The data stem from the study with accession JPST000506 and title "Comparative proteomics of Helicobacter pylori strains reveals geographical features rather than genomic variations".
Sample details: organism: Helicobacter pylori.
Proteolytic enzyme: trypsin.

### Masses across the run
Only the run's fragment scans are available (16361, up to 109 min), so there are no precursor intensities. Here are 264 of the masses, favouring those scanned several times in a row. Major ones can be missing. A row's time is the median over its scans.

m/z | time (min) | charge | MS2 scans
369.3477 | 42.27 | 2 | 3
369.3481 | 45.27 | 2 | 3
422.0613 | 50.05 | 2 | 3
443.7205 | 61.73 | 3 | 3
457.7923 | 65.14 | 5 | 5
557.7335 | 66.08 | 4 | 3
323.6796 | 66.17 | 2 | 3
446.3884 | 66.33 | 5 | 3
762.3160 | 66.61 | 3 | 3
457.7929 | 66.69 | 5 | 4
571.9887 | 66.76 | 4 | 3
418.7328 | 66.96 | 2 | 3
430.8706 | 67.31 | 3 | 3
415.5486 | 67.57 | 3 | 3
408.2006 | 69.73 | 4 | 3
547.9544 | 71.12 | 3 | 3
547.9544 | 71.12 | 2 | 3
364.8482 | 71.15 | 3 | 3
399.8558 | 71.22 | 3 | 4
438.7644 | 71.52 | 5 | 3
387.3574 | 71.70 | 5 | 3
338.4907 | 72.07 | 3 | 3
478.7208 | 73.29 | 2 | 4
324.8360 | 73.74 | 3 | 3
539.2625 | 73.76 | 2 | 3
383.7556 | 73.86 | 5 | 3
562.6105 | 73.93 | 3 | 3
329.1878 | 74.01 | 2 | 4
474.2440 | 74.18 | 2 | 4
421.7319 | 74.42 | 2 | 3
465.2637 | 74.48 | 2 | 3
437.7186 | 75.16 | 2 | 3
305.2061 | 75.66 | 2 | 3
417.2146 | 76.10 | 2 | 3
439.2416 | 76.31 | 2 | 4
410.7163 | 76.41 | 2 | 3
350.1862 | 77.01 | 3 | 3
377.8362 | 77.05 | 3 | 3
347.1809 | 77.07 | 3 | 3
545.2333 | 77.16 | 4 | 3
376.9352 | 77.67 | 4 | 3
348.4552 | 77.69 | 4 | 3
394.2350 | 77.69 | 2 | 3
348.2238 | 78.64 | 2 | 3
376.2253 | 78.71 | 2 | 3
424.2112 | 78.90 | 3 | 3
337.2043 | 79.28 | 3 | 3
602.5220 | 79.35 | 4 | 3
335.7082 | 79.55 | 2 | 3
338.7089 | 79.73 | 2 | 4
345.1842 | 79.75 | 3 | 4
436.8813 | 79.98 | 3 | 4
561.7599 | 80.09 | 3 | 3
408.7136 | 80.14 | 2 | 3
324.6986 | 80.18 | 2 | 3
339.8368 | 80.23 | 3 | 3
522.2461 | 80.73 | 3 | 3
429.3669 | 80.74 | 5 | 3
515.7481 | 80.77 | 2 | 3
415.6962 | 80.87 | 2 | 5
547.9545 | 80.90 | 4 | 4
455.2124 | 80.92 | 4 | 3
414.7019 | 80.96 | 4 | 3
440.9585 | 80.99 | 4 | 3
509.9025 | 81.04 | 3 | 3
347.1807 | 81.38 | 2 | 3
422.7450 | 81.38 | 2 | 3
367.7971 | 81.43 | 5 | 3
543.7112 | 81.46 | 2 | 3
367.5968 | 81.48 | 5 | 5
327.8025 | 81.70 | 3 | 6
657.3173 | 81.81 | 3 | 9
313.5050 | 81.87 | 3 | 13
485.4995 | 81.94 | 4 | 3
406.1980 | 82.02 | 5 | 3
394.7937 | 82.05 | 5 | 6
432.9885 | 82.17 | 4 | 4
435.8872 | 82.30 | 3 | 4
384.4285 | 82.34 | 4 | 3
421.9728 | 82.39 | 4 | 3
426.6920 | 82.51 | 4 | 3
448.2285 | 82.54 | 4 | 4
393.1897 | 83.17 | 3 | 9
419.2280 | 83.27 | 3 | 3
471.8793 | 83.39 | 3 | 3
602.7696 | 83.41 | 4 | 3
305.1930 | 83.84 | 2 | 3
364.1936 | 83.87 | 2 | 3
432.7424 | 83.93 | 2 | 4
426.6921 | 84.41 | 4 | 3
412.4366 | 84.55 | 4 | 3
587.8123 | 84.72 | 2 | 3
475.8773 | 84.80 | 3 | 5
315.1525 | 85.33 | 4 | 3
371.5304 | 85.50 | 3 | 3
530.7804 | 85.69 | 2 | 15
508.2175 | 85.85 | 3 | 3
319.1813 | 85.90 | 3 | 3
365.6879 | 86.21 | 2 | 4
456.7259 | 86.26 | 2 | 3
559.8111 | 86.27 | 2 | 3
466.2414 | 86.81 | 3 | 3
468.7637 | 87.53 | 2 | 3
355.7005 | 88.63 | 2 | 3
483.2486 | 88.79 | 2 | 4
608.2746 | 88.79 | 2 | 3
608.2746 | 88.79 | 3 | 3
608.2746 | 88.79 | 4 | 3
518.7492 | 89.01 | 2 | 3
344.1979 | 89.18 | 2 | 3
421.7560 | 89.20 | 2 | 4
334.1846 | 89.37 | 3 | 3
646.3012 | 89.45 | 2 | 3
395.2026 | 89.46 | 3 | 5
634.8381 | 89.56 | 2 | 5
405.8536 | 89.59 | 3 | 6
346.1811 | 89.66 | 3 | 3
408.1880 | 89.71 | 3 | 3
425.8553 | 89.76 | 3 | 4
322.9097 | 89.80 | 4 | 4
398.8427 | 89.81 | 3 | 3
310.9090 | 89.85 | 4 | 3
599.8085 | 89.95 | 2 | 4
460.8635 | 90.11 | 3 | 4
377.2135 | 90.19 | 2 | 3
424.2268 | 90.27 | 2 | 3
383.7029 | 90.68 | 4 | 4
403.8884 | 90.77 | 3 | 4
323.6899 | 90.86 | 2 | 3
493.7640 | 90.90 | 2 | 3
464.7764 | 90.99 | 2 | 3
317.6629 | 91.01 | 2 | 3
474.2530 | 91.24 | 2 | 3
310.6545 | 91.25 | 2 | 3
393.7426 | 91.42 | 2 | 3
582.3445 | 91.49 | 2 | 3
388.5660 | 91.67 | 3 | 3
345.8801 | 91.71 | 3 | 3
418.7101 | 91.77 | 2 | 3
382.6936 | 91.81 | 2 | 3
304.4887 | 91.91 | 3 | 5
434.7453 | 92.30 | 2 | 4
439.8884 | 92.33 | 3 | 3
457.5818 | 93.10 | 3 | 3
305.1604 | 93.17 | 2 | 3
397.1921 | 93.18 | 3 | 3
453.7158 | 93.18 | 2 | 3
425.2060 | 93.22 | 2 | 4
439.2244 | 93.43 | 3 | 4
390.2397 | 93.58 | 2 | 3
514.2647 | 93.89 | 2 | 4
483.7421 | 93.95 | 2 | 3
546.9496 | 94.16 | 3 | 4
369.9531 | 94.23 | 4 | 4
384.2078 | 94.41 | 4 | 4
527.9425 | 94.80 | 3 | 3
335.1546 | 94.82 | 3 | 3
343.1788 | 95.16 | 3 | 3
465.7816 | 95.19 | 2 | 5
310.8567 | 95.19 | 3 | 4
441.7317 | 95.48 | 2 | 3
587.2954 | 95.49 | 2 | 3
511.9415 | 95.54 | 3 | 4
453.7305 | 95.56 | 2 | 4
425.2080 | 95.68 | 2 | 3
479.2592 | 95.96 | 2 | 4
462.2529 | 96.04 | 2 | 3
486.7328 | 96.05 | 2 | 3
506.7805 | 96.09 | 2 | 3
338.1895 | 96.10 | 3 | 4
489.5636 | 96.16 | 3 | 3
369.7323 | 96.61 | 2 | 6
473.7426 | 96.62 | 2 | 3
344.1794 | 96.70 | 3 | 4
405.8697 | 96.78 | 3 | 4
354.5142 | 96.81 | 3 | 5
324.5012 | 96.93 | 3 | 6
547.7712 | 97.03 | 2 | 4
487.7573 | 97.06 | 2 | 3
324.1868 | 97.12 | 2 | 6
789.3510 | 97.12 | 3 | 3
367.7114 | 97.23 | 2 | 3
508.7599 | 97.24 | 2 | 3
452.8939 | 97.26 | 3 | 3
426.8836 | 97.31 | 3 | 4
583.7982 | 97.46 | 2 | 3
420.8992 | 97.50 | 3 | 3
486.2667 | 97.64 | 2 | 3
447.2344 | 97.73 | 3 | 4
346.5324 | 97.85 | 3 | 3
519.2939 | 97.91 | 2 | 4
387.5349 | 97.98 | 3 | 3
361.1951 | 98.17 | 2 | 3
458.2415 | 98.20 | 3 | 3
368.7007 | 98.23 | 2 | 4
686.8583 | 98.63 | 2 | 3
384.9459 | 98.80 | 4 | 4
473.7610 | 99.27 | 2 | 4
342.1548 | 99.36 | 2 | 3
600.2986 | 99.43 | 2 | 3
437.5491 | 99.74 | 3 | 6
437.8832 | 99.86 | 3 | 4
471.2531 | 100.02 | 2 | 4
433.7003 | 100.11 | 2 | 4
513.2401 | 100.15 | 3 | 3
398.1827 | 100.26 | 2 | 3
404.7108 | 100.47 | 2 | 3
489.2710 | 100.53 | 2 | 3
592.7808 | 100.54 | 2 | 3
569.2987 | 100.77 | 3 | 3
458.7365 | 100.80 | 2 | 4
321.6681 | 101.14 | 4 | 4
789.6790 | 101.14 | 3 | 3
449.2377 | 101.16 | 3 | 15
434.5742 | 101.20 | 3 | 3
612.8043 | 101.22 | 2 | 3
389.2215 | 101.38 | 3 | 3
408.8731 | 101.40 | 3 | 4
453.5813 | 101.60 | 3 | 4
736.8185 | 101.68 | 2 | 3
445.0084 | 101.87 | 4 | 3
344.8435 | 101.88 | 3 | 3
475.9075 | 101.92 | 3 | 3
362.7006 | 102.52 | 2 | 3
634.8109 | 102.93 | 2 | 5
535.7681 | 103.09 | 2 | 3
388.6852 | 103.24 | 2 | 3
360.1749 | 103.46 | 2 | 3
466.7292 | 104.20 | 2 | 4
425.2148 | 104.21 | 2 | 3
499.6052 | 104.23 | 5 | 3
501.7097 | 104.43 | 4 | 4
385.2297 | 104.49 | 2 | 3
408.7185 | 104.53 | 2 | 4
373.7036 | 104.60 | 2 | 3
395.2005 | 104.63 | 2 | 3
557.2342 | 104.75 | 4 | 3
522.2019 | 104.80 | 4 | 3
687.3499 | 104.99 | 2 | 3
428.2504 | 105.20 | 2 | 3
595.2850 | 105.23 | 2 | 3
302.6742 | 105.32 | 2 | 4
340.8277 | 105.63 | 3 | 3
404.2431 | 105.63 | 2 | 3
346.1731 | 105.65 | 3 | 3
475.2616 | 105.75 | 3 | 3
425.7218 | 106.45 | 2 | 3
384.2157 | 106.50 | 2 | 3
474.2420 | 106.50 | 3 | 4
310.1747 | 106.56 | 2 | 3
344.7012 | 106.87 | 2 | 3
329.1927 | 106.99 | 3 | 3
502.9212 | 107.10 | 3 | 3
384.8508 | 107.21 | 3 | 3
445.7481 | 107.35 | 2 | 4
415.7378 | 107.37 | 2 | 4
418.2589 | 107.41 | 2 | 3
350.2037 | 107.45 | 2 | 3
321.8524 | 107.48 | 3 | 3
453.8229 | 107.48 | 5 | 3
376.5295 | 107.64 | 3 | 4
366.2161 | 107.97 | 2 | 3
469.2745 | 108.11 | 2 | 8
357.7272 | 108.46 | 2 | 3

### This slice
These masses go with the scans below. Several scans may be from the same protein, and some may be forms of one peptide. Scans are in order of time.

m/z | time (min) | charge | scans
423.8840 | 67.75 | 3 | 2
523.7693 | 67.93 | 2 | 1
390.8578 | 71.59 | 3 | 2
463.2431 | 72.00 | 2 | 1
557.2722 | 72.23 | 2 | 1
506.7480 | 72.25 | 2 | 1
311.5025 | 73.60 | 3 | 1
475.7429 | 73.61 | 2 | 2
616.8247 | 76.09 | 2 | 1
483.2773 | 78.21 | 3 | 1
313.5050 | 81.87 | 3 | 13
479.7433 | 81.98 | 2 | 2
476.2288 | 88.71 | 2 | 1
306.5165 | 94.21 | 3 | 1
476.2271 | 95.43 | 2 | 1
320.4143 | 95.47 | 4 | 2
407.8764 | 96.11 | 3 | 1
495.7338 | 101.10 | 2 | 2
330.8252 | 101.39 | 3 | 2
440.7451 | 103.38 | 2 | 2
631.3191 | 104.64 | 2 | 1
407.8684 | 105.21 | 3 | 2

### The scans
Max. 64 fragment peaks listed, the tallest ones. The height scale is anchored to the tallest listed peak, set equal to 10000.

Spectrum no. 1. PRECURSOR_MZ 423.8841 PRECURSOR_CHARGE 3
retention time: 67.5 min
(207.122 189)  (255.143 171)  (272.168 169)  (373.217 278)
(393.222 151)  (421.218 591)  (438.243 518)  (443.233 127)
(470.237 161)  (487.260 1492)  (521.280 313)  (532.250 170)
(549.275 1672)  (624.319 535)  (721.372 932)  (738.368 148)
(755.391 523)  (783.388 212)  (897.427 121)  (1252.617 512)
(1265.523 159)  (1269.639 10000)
Ranked matches:
- RTYQPHNTPR | near certain, 99%
Source protein: Large ribosomal subunit protein bL34 (rpmH, P66246)
Explained peaks: y2 = 272.168, y3 = 373.217, y4 = 487.260, y5 = 624.319, y6 = 721.372, b3 = 421.218, b4 = 549.275, b6 = 783.388, b7 = 897.427, y2-NH3 = 255.143, y4-NH3 = 470.237, b4-NH3 = 532.250, a3 = 393.222, a4 = 521.280, a6 = 755.391, prec = 1269.639

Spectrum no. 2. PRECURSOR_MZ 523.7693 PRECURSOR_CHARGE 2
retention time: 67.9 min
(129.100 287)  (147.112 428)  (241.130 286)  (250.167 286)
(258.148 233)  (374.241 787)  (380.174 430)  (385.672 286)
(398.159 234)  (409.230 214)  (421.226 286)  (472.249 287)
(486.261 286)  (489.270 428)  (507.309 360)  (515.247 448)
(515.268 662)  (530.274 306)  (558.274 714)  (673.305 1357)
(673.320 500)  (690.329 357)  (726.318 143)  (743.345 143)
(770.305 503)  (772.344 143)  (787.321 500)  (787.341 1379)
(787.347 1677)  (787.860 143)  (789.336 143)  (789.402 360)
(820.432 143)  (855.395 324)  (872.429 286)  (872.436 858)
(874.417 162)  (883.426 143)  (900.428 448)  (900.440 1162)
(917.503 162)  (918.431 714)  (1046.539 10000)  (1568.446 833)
Ranked matches:
- TRYHDNLK | near certain, 99%
Source protein: Uncharacterized protein (DD751_05510, A0A496H341)
Explained peaks: y1 = 147.112, y3 = 374.241, y4 = 489.270, y6 = 789.402, b3 = 421.226, b4 = 558.274, b5 = 673.305, b6 = 787.347, b7 = 900.428, y4-NH3 = 472.249, b2-NH3 = 241.130, a7 = 872.436, prec-NH3²⁺ = 515.268, prec = 1046.539

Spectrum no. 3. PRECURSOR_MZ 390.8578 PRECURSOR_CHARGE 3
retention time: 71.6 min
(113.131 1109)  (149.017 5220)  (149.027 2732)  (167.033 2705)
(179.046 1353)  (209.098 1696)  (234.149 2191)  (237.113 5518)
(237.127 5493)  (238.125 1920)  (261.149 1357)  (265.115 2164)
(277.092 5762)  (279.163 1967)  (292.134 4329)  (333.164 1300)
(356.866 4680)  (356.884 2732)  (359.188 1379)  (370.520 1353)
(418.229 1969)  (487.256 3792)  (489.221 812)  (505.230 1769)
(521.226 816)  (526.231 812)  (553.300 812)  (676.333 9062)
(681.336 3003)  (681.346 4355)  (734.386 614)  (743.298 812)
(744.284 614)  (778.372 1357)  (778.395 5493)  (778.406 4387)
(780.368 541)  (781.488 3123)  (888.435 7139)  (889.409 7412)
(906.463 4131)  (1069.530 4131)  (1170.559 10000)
Ranked matches:
- TYQPH(cam)NTPR | very likely, 90%
Source protein: Large ribosomal subunit protein bL34 (rpmH, P66246)
Explained peaks: y4 = 487.256, y5 = 681.346, y6 = 778.395, y7 = 906.463, y8 = 1069.530, b2 = 265.115, y7-H2O = 888.435, a2 = 237.127

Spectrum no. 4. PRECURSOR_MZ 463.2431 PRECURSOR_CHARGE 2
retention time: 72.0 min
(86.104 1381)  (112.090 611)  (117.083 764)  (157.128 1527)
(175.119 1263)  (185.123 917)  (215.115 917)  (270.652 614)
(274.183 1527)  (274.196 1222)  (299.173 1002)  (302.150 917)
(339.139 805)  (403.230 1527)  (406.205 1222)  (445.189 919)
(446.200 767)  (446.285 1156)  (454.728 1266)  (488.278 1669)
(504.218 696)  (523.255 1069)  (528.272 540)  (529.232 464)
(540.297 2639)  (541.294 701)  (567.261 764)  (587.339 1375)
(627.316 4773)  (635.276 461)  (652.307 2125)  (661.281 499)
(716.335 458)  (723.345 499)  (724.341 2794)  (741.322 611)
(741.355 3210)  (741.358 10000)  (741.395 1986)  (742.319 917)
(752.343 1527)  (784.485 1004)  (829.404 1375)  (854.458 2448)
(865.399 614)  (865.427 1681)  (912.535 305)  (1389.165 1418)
Ranked matches:
- ALNSHEVR | near certain, 99%
Source protein: a variant or close relative of Probable nicotinate-nucleotide pyrophosphorylase [carboxylating] (nadC, Q9ZJN2)
Explained peaks: y1 = 175.119, y2 = 274.183, y3 = 403.230, y4 = 540.297, y4²⁺ = 270.652, y5 = 627.316, y6 = 741.358, y7 = 854.458, b3 = 299.173, b5 = 523.255, b6 = 652.307, y6-H2O = 723.345, y6-NH3 = 724.341, b6-NH3 = 635.276, prec-NH3²⁺ = 454.728, internal NSH = 339.139

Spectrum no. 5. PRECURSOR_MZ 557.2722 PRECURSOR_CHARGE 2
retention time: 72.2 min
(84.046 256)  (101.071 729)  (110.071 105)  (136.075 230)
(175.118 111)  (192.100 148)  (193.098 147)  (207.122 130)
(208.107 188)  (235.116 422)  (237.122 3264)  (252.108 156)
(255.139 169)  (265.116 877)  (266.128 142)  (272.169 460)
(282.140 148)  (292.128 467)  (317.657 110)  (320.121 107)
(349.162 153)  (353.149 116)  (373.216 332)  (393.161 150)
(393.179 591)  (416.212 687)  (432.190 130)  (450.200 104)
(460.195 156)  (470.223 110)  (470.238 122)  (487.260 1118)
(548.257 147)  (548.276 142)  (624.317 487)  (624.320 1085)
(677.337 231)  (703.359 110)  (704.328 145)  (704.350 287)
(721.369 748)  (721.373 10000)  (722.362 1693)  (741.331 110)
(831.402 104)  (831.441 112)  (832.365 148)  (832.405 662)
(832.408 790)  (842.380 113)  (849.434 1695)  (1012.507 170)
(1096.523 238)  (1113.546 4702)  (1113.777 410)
Against scan 3, this peptide measures about 57.02 Da lighter. The peaks in common include scan 3's b2 and y4. Shifted by that mass: scan 3's y5 to 624.320, y6 to 721.373, y7 to 849.434, y8 to 1012.507.
Ranked matches:
- TYQPHNTPR | near certain, 99%
Source protein: Large ribosomal subunit protein bL34 (rpmH, P66246)
Explained peaks: y1 = 175.118, y2 = 272.169, y3 = 373.216, y4 = 487.260, y5 = 624.320, y6 = 721.373, y7 = 849.434, y8 = 1012.507, b2 = 265.116, b3 = 393.179, b6 = 741.331, b7 = 842.380, b8²⁺ = 470.223, y4-NH3 = 470.238, y6-H2O = 703.359, y6-NH3 = 704.350, y7-NH3 = 832.405, y7-H2O²⁺ = 416.212, a2 = 237.122, prec-H2O²⁺ = 548.276, prec = 1113.546, internal HN = 252.108, internal YQ = 292.128, internal PHN = 349.162, Imm-Q-NH3 = 84.046, Imm-Q = 101.071, Imm-H = 110.071, Imm-Y = 136.075

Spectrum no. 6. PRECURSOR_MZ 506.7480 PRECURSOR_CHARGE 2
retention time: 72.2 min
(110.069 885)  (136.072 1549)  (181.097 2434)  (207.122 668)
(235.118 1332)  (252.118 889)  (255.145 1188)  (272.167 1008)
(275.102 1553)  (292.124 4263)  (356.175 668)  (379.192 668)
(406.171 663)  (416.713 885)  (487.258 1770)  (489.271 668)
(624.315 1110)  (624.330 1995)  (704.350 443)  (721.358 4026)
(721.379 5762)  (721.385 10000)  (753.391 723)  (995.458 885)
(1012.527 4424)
Compared with scan 5, this peptide measures about 101.05 Da lighter. Shared peaks include that scan's y2, y4, y5 and y6. Shifted by that mass: scan 5's b3 to 292.124 (b2 here).
Ranked matches:
- YQPHNTPR | near certain, 99%
Source protein: Large ribosomal subunit protein bL34 (rpmH, P66246)
Explained peaks: y2 = 272.167, y4 = 487.258, y5 = 624.315, y6 = 721.379, b2 = 292.124, y2-NH3 = 255.145, y6-NH3 = 704.350, y7-NH3²⁺ = 416.713, b2-NH3 = 275.102, Imm-H = 110.069, Imm-Y = 136.072

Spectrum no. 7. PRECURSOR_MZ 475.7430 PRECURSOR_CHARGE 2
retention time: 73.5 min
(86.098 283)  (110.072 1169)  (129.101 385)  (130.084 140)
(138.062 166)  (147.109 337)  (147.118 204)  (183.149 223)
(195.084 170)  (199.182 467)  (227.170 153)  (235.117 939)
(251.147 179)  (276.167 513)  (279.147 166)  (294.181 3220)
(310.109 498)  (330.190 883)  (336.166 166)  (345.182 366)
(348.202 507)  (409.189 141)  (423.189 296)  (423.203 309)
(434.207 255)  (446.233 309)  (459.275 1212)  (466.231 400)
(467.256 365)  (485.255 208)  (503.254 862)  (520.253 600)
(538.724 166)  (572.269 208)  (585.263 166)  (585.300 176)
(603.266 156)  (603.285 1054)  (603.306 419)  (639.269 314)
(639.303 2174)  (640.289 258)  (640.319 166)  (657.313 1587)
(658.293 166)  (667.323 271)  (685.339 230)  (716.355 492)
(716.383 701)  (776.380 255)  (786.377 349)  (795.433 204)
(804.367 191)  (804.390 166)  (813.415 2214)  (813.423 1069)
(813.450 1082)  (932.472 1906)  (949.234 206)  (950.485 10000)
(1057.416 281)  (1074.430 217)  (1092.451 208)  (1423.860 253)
Ranked matches:
- HPIHGDFK | near certain, 99%
Source protein: 2-oxoglutarate synthase subunit alpha (HGK51_02895, A0ABD7CBN9)
Explained peaks: y2 = 294.181, y4 = 466.231, y5 = 603.285, y6 = 716.383, y7 = 813.423, b2 = 235.117, b3 = 348.202, b4 = 485.255, b6 = 657.313, b7 = 804.390, y1-H2O = 129.101, y1-NH3 = 130.084, b3-H2O = 330.190, b4-H2O = 467.256, b6-H2O = 639.303, b7-H2O = 786.377, a7 = 776.380, prec = 950.485, internal PIHGD = 520.253, internal PIHGDF = 667.323, Imm-L/I = 86.098, Imm-H = 110.072

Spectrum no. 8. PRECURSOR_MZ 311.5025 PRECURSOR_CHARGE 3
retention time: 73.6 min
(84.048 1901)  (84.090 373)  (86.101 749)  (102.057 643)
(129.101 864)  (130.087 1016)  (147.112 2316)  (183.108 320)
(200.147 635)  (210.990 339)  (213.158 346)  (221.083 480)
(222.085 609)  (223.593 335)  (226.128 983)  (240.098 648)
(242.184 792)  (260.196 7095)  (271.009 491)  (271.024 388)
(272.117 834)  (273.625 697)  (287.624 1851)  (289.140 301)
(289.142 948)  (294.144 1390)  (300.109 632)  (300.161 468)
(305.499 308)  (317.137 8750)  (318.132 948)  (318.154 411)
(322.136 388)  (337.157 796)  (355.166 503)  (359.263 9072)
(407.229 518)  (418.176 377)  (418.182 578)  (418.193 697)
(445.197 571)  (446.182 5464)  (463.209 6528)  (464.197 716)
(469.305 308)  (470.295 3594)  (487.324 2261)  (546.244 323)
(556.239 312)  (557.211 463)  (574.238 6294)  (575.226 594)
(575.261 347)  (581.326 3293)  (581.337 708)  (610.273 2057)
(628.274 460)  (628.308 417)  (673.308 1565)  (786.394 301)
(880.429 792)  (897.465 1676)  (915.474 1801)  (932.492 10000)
Ranked matches:
- RC(cam)EQVLK | near certain, 98%
Source protein: Isoleucine--tRNA ligase (ileS, P56456)
Explained peaks: y1 = 147.112, y2 = 260.196, y3 = 359.263, y4 = 487.324, b2 = 317.137, b3 = 446.182, b3²⁺ = 223.593, b4 = 574.238, b4²⁺ = 287.624, b5 = 673.308, b5²⁺ = 337.157, b6 = 786.394, y1-H2O = 129.101, y1-NH3 = 130.087, y2-H2O = 242.184, y4-NH3 = 470.295, b2-NH3 = 300.109, b4-H2O = 556.239, b4-NH3 = 557.211, a2 = 289.142, a3 = 418.182, a4 = 546.244, prec-H2O³⁺ = 305.499, prec = 932.492, internal VL = 213.158

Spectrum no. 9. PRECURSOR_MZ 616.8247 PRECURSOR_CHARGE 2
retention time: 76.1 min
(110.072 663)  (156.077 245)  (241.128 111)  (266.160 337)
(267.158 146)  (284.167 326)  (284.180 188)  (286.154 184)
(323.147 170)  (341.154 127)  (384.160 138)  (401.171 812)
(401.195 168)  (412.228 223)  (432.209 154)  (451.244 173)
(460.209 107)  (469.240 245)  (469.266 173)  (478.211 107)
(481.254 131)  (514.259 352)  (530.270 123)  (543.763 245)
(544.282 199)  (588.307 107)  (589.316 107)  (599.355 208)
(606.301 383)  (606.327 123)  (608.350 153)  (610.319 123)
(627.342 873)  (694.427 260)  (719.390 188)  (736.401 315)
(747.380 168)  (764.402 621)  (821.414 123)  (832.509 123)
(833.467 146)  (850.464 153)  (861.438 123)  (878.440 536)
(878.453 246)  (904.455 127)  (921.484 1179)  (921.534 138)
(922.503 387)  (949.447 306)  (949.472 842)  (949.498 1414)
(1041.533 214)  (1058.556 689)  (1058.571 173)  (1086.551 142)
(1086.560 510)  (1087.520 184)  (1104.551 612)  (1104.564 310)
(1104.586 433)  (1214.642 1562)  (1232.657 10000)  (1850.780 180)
Ranked matches:
- REDLIHGGAHK | near certain, 99%
Source protein: Tryptophan synthase beta chain (trpB, P56142)
Explained peaks: y2 = 284.167, y4 = 412.228, y5 = 469.240, y6 = 606.301, y7 = 719.390, b2 = 286.154, b3 = 401.171, b4 = 514.259, b5 = 627.342, b6 = 764.402, b7 = 821.414, b8 = 878.453, b9 = 949.472, b10 = 1086.551, b10²⁺ = 543.763, y2-H2O = 266.160, y10-H2O = 1058.556, y10-NH3²⁺ = 530.270, b5-NH3 = 610.319, b6-NH3 = 747.380, b8-NH3 = 861.438, a6 = 736.401, a9 = 921.484, Imm-H = 110.072

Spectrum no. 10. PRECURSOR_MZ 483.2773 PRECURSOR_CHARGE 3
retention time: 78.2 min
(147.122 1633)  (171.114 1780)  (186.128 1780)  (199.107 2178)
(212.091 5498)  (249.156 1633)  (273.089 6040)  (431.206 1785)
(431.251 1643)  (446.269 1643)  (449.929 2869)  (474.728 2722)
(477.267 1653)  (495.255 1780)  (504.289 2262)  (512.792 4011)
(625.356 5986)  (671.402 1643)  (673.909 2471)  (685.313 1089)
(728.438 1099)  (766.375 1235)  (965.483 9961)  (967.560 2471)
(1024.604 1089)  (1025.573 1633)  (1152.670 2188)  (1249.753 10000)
Ranked matches:
- TPPKPQAPK(cam)PTTK | long shot, 20%
- TPPK(cam)PQAPKPTTK | long shot, 15%
- something unlisted | likely, 65%
Localization is not certain.
Source protein: Iron-sulfur cluster carrier protein (mrp, O24999), if the peptide is right
Explained peaks, taking the likeliest candidate: y4 = 446.269, y6 = 728.438, y9²⁺ = 512.792, y10 = 1152.670, y11²⁺ = 625.356, b2 = 199.107, b5-NH3 = 504.289, a2 = 171.114

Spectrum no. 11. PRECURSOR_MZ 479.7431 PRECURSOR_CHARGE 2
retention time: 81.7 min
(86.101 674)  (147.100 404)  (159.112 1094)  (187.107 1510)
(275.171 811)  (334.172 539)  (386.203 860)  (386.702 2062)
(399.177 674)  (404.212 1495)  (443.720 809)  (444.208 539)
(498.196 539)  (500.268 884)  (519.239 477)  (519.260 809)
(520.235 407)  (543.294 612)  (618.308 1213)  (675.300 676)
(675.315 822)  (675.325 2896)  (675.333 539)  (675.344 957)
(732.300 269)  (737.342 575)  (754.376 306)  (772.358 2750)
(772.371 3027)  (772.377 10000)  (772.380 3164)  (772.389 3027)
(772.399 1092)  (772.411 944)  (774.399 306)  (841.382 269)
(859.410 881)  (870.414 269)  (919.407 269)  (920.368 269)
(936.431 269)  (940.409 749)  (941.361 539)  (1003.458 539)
Ranked matches:
- VSPGVDEGAK | near certain, 99%
Source protein: Aconitate hydratase B (acnB, P56418)
Explained peaks: y3 = 275.171, y4 = 404.212, y5 = 519.239, y6 = 618.308, y7 = 675.333, y8 = 772.380, y9 = 859.410, b2 = 187.107, y4-H2O = 386.203, y8-H2O = 754.376, a2 = 159.112

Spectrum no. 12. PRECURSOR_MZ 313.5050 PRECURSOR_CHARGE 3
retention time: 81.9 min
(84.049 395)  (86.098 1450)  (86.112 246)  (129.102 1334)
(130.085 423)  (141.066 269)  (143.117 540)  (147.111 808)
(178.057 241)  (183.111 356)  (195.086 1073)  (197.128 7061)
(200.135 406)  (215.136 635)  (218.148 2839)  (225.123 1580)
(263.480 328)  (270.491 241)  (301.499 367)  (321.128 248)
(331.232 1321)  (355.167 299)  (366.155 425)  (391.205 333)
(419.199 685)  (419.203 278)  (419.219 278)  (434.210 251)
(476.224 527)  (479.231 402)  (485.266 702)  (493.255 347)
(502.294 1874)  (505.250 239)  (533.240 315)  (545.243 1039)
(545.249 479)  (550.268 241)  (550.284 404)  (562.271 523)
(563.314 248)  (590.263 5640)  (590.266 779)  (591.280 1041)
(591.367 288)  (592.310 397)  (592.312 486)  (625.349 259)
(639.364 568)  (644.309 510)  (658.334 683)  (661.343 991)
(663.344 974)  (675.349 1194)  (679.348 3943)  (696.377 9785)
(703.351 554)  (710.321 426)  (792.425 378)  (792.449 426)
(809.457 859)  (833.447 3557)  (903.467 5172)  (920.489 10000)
Ranked matches:
- ELGHGNLAK | near certain, 99%
Source protein: Polyribonucleotide nucleotidyltransferase (pnp, O25812)
Explained peaks: y1 = 147.111, y2 = 218.148, y3 = 331.232, y5 = 502.294, y7 = 696.377, y8 = 809.457, y8³⁺ = 270.491, y1-H2O = 129.102, y1-NH3 = 130.085, y5-NH3 = 485.266, y7-NH3 = 679.348, y8-NH3 = 792.425, b2-H2O = 225.123, b4-H2O = 419.203, b5-H2O = 476.224, b6-H2O = 590.266, b7-H2O = 703.351, a2 = 215.136, Imm-L/I = 86.098

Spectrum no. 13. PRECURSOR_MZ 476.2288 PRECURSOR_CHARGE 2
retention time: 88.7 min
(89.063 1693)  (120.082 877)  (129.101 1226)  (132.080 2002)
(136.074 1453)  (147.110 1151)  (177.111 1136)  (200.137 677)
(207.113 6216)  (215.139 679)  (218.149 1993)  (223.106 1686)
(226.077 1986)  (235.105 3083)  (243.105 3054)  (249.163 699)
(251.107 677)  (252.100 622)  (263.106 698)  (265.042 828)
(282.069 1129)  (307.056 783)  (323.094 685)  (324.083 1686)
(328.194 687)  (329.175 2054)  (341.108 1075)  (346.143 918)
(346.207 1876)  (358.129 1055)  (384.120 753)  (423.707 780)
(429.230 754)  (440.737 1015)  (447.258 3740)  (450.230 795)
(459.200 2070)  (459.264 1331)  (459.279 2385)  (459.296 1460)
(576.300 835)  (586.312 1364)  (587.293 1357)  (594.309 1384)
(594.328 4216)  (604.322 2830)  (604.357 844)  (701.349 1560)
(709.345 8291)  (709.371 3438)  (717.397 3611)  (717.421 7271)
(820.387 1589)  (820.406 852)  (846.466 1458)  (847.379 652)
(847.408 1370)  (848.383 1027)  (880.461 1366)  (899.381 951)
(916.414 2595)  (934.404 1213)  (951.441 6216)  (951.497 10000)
Ranked matches:
- NQDFTQAK | near certain, 99%
Source protein: a variant or close relative of Beta-lactamase (hcpA, A5JG67)
Explained peaks: y1 = 147.110, y2 = 218.149, y3 = 346.207, y4 = 447.258, y5 = 594.328, y6 = 709.345, b2 = 243.105, b3 = 358.129, y1-H2O = 129.101, y2-H2O = 200.137, y3-H2O = 328.194, y3-NH3 = 329.175, y5-H2O = 576.300, y7-NH3 = 820.387, b2-NH3 = 226.077, b3-NH3 = 341.108, prec = 951.441, Imm-F = 120.082

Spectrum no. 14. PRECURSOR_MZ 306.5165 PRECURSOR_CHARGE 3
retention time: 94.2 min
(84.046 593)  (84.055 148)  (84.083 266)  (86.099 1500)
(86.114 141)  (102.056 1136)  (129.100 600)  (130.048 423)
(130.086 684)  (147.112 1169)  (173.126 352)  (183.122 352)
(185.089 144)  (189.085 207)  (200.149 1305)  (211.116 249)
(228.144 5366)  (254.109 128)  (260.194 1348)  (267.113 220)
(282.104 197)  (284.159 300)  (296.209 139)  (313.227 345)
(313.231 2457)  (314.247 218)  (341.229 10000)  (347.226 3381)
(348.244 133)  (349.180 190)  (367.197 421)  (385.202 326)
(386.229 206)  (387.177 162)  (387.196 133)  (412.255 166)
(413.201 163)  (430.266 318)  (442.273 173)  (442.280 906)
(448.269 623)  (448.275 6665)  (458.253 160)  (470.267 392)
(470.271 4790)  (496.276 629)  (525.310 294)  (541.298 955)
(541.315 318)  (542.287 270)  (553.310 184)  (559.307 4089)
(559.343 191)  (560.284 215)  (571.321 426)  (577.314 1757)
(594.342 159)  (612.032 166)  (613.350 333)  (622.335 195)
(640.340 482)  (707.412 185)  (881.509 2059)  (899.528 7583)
Ranked matches:
- RALETSIK | near certain, 99%
Source protein: Polyribonucleotide nucleotidyltransferase (pnp, O25812)
Explained peaks: y1 = 147.112, y2 = 260.194, y3 = 347.226, y4 = 448.275, y5 = 577.314, b2 = 228.144, b3 = 341.229, b4 = 470.271, b5 = 571.321, b7²⁺ = 386.229, y1-H2O = 129.100, y1-NH3 = 130.086, y4-H2O = 430.266, y5-H2O = 559.307, y5-NH3 = 560.284, b2-NH3 = 211.116, b5-H2O = 553.310, b6-H2O = 640.340, a2 = 200.149, a3 = 313.231, a4 = 442.273, internal TS = 189.085, Imm-L/I = 86.099, Imm-E = 102.056

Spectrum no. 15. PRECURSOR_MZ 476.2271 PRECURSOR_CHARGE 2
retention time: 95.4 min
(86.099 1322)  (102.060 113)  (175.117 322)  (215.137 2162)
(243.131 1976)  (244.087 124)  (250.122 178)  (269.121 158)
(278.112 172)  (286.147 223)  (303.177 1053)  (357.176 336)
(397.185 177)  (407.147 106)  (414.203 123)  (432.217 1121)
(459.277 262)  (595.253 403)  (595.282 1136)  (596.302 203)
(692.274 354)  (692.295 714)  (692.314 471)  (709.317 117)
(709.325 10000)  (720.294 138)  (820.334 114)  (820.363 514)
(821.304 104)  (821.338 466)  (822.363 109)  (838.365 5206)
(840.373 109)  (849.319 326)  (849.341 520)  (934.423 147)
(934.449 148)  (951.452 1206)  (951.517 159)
Ranked matches:
- IENYEQR | near certain, 99%
Source protein: Aconitate hydratase B (acnB, P56418)
Explained peaks: y1 = 175.117, y2 = 303.177, y3 = 432.217, y4 = 595.282, y5 = 709.325, y6 = 838.365, b2 = 243.131, b3 = 357.176, y2-NH3 = 286.147, y3-H2O = 414.203, y5-NH3 = 692.295, y6-H2O = 820.363, y6-NH3 = 821.338, a2 = 215.137, prec = 951.452, internal NY = 278.112

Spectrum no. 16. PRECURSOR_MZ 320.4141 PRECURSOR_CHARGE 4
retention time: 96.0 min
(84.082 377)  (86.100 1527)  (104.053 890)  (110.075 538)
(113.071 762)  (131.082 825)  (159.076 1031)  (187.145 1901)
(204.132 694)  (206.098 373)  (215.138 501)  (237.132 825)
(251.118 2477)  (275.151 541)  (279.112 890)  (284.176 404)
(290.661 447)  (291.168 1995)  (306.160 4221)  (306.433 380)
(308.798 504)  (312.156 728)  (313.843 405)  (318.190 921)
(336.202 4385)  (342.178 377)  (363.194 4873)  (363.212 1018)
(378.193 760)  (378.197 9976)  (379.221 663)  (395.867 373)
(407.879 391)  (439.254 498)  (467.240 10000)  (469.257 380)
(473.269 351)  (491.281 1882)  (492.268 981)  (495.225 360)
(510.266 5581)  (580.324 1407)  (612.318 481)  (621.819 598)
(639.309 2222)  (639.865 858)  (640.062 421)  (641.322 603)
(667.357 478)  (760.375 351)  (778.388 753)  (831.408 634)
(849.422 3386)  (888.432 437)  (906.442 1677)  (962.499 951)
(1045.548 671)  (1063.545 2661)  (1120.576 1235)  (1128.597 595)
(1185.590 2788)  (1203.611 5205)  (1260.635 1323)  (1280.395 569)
Ranked matches:
- GTTIAH(cam)DIEHK | long shot, 15%
- (cam)-GTTIAHDIEHK | long shot, 10%
- something unlisted | likely, 75%
Localization is not certain.
Source protein: Small ribosomal subunit protein uS5 (rpsE, P66572), if the peptide is right
Explained peaks, taking the likeliest candidate: y2 = 284.176, y5 = 641.322, y7 = 906.442, y8²⁺ = 510.266, y9 = 1120.576, y10³⁺ = 407.879, y10⁴⁺ = 306.160, b2 = 159.076, y5-H2O²⁺ = 312.156, y7-H2O = 888.432, y10-H2O = 1203.611, a2 = 131.082, Imm-K-NH3 = 84.082

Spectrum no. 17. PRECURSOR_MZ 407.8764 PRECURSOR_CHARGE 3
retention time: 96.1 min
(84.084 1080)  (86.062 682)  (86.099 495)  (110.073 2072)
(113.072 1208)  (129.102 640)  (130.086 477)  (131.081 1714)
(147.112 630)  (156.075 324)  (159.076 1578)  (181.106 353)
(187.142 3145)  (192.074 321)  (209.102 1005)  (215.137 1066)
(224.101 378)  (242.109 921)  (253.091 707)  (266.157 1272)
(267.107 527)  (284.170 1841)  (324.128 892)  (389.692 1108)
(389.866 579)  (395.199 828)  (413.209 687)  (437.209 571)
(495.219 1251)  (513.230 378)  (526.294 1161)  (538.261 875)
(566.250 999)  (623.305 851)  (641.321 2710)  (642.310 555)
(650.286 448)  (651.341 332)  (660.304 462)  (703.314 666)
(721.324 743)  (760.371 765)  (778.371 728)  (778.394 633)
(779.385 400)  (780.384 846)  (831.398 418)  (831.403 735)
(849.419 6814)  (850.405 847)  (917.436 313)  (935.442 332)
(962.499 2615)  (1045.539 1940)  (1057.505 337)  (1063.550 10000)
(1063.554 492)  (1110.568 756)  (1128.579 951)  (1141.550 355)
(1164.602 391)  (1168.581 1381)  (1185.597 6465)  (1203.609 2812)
Ranked matches:
- GTTIAHDIEHK | near certain, 99%
Source protein: Small ribosomal subunit protein uS5 (rpsE, P66572)
Explained peaks: y1 = 147.112, y2 = 284.170, y3 = 413.209, y4 = 526.294, y5 = 641.321, y6²⁺ = 389.692, y7 = 849.419, y8 = 962.499, y9 = 1063.554, y10 = 1164.602, b2 = 159.076, b10²⁺ = 538.261, y1-H2O = 129.102, y1-NH3 = 130.086, y3-H2O = 395.199, y5-H2O = 623.305, y6-H2O = 760.371, y7-H2O = 831.403, y9-H2O = 1045.539, b3-H2O = 242.109, b10-H2O = 1057.505, a2 = 131.081, internal AH-CO = 181.106, internal TI-CO = 187.142, internal AH = 209.102, internal TI = 215.137, internal HD = 253.091, internal EH = 267.107, internal AHD = 324.128, internal IAHD = 437.209, internal HDIE = 495.219, Imm-H = 110.073

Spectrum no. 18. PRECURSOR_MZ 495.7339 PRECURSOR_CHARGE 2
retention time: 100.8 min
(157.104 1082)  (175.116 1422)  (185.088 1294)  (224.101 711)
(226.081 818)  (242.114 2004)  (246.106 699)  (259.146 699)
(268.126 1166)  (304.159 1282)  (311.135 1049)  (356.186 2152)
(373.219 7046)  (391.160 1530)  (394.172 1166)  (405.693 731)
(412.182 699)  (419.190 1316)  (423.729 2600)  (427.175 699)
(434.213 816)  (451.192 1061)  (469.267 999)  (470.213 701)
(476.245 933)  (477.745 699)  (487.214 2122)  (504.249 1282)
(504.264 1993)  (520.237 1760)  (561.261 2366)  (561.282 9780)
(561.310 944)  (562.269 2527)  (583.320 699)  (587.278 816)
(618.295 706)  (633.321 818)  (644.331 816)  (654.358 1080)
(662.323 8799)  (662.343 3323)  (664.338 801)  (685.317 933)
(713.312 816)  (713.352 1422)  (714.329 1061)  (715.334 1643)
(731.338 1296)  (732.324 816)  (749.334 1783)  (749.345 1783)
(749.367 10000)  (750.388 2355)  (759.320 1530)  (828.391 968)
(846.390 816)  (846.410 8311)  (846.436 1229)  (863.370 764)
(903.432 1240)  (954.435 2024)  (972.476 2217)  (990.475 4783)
Ranked matches:
- SGPSTGMPTR | near certain, 99%
Source protein: 2-oxoglutarate synthase subunit alpha (HGK51_02895, A0ABD7CBN9)
Explained peaks: y1 = 175.116, y3 = 373.219, y4 = 504.264, y5 = 561.282, y6 = 662.323, y7 = 749.367, y8 = 846.410, y9 = 903.432, b3 = 242.114, b6 = 487.214, y3-NH3 = 356.186, y6-H2O = 644.331, y7-H2O = 731.338, y7-NH3 = 732.324, y8-H2O = 828.391, b3-H2O = 224.101, b4-H2O = 311.135, b5-H2O = 412.182

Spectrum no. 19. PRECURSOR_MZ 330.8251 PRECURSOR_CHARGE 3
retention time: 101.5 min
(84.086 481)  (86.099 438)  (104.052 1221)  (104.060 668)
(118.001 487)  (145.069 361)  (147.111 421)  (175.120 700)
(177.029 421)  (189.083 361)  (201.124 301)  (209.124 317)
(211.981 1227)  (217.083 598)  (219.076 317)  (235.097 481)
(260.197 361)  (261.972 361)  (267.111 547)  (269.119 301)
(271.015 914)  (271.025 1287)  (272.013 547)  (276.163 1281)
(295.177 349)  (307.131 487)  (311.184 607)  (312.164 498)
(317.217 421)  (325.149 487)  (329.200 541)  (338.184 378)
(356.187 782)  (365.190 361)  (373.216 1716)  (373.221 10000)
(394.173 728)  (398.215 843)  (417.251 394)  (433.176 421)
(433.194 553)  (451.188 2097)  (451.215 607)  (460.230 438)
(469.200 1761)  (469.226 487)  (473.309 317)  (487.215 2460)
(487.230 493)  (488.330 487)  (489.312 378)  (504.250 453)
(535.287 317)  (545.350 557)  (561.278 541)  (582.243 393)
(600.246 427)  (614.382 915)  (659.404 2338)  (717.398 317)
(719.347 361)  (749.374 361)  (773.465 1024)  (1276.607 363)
The same neutral mass as scan 18, in a different charge state. Shared peaks include that scan's b6, y1, y3, y5 and y7.
Ranked matches:
- SGPSTGMPTR | near certain, 98%
Source protein: 2-oxoglutarate synthase subunit alpha (HGK51_02895, A0ABD7CBN9)
Explained peaks: y1 = 175.120, y2 = 276.163, y3 = 373.221, y5 = 561.278, y7 = 749.374, b6 = 487.215, y3-NH3 = 356.187, y4-NH3 = 487.230, b6-H2O = 469.200, b7-H2O = 600.246, prec-NH3³⁺ = 325.149, Imm-M = 104.052

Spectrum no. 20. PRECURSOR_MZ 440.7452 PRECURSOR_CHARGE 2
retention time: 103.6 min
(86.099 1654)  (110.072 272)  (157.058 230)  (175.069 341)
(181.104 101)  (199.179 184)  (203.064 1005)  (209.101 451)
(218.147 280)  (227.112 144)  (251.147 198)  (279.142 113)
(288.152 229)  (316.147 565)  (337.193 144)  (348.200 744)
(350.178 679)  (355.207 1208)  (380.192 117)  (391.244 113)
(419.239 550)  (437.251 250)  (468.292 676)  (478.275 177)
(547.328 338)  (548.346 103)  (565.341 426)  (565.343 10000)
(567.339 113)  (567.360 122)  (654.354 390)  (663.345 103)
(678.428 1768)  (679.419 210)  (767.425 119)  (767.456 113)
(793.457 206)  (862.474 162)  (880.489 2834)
Ranked matches:
- SDIPLHAK | near certain, 99%
Source protein: Aconitate hydratase B (acnB, P56418)
Explained peaks: y2 = 218.147, y3 = 355.207, y4 = 468.292, y5 = 565.343, y6 = 678.428, y7 = 793.457, b2 = 203.064, b3 = 316.147, b6 = 663.345, a2 = 175.069, a3 = 288.152, prec = 880.489, internal HA = 209.101, internal LH = 251.147, internal PLH = 348.200, internal PLHA = 419.239, Imm-L/I = 86.099, Imm-H = 110.072

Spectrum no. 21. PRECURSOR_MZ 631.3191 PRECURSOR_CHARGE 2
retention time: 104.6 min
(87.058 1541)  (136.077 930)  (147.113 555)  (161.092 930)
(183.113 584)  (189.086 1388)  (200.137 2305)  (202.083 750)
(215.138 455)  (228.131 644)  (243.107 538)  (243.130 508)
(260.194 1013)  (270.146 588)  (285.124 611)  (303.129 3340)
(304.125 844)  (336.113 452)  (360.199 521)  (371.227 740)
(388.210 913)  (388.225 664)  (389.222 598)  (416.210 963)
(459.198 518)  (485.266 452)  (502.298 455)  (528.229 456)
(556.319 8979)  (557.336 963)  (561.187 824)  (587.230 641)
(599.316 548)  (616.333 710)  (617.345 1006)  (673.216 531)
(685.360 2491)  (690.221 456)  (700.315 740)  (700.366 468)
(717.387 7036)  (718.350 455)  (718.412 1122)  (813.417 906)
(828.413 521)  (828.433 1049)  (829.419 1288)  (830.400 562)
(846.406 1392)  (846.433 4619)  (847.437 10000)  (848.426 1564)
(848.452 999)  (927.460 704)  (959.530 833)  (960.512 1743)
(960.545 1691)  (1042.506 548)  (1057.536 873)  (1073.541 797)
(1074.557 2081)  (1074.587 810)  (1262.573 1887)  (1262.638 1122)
Ranked matches:
- TSNIETNNQIK | near certain, 99%
Source protein: DUF874 family protein (C2842_00635, A0AAN1JXT3)
Explained peaks: y1 = 147.113, y2 = 260.194, y4 = 502.298, y5 = 616.333, y6 = 717.387, y7 = 846.433, y8 = 959.530, y9 = 1073.541, b2 = 189.086, b3 = 303.129, b4 = 416.210, y3-NH3 = 371.227, y4-NH3 = 485.266, y5-NH3 = 599.316, y6-NH3 = 700.366, y7-H2O = 828.413, y7-NH3 = 829.419, b3-H2O = 285.124, b5-NH3 = 528.229, a2 = 161.092

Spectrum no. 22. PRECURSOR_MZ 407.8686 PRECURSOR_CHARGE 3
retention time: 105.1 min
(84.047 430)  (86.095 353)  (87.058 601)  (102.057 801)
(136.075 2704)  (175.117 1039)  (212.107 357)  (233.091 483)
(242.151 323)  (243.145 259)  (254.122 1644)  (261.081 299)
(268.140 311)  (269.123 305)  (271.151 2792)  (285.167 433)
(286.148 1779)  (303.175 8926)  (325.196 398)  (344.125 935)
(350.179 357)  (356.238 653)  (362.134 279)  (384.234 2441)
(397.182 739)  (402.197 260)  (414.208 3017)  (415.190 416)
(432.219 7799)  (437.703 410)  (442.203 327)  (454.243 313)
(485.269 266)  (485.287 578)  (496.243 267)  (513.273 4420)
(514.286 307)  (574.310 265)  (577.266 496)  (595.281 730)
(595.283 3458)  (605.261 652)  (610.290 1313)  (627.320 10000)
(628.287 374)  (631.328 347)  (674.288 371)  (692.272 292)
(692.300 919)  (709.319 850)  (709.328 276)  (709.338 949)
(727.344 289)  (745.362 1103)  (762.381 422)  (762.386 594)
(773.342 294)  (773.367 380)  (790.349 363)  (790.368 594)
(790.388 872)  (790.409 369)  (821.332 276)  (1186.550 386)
Against scan 15, the neutral mass is about 270.14 Da heavier. Shared peaks include scan 15's y1, y2, y3, y4 and y5. Shifted by that mass: that scan's b2 to 513.273 (b4 here), b3 to 627.320 (b5 here).
Ranked matches:
- NRIENYEQR | near certain, 99%
Source protein: Aconitate hydratase B (acnB, P56418)
Explained peaks: y1 = 175.117, y2 = 303.175, y3 = 432.219, y4 = 595.283, y5 = 709.328, b2 = 271.151, b3 = 384.234, b4 = 513.273, b5 = 627.320, b6 = 790.388, y2-H2O = 285.167, y2-NH3 = 286.148, y3-H2O = 414.208, y3-NH3 = 415.190, y4-H2O = 577.266, y5-NH3 = 692.300, y6-NH3 = 821.332, b2-NH3 = 254.122, b4-NH3 = 496.243, b5-NH3 = 610.290, b6-NH3 = 773.367, a3 = 356.238, a6 = 762.386, prec-NH3³⁺ = 402.197, Imm-L/I = 86.095, Imm-Y = 136.075

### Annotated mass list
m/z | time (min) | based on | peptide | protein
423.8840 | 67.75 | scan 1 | RTYQPHNTPR | rpmH
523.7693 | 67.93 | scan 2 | TRYHDNLK | Uncharacterized protein (A0A496H341)
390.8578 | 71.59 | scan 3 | TYQPH(cam)NTPR | rpmH
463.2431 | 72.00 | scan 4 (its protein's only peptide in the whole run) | ALNSHEVR | a variant or close relative of nadC (rests on one peptide)
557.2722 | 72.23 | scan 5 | TYQPHNTPR | rpmH
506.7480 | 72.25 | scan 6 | YQPHNTPR | rpmH
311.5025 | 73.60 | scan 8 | RC(cam)EQVLK | ileS
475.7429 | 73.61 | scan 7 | HPIHGDFK | 2-oxoglutarate synthase subunit alpha (A0ABD7CBN9)
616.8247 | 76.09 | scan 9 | REDLIHGGAHK | trpB
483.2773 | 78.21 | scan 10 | TPPKPQAPK(cam)PTTK (only a guess) | mrp, if the peptide is right
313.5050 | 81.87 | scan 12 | ELGHGNLAK | pnp
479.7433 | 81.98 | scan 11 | VSPGVDEGAK | acnB
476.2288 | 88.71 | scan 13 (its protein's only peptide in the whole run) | NQDFTQAK | a variant or close relative of hcpA (rests on one peptide)
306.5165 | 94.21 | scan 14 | RALETSIK | pnp
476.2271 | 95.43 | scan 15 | IENYEQR | acnB
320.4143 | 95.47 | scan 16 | GTTIAH(cam)DIEHK (only a guess) | rpsE, if the peptide is right
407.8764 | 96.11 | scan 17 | GTTIAHDIEHK | rpsE
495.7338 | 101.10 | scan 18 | SGPSTGMPTR | 2-oxoglutarate synthase subunit alpha (A0ABD7CBN9)
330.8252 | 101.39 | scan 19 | SGPSTGMPTR | 2-oxoglutarate synthase subunit alpha (A0ABD7CBN9)
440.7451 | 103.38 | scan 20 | SDIPLHAK | acnB
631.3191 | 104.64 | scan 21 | TSNIETNNQIK | DUF874 family protein (A0AAN1JXT3)
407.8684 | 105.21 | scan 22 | NRIENYEQR | acnB

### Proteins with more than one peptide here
- Scans 1, 3, 5 and 6: 3 peptides of Large ribosomal subunit protein bL34 (rpmH, P66246). These scans cover residues 3-12 of its 44 residues.
- Scans 7, 18 and 19: 2 peptides of 2-oxoglutarate synthase subunit alpha (HGK51_02895, A0ABD7CBN9). These scans cover residues 107-116 and 127-134 of its 375 residues.
- Scans 11, 15, 20 and 22: 4 peptides of Aconitate hydratase B (acnB, P56418). These scans cover residues 55-64, 195-202 and 207-215 of its 852 residues.
- Scans 12 and 14: 2 peptides of Polyribonucleotide nucleotidyltransferase (pnp, O25812). These scans cover residues 401-417 of its 688 residues.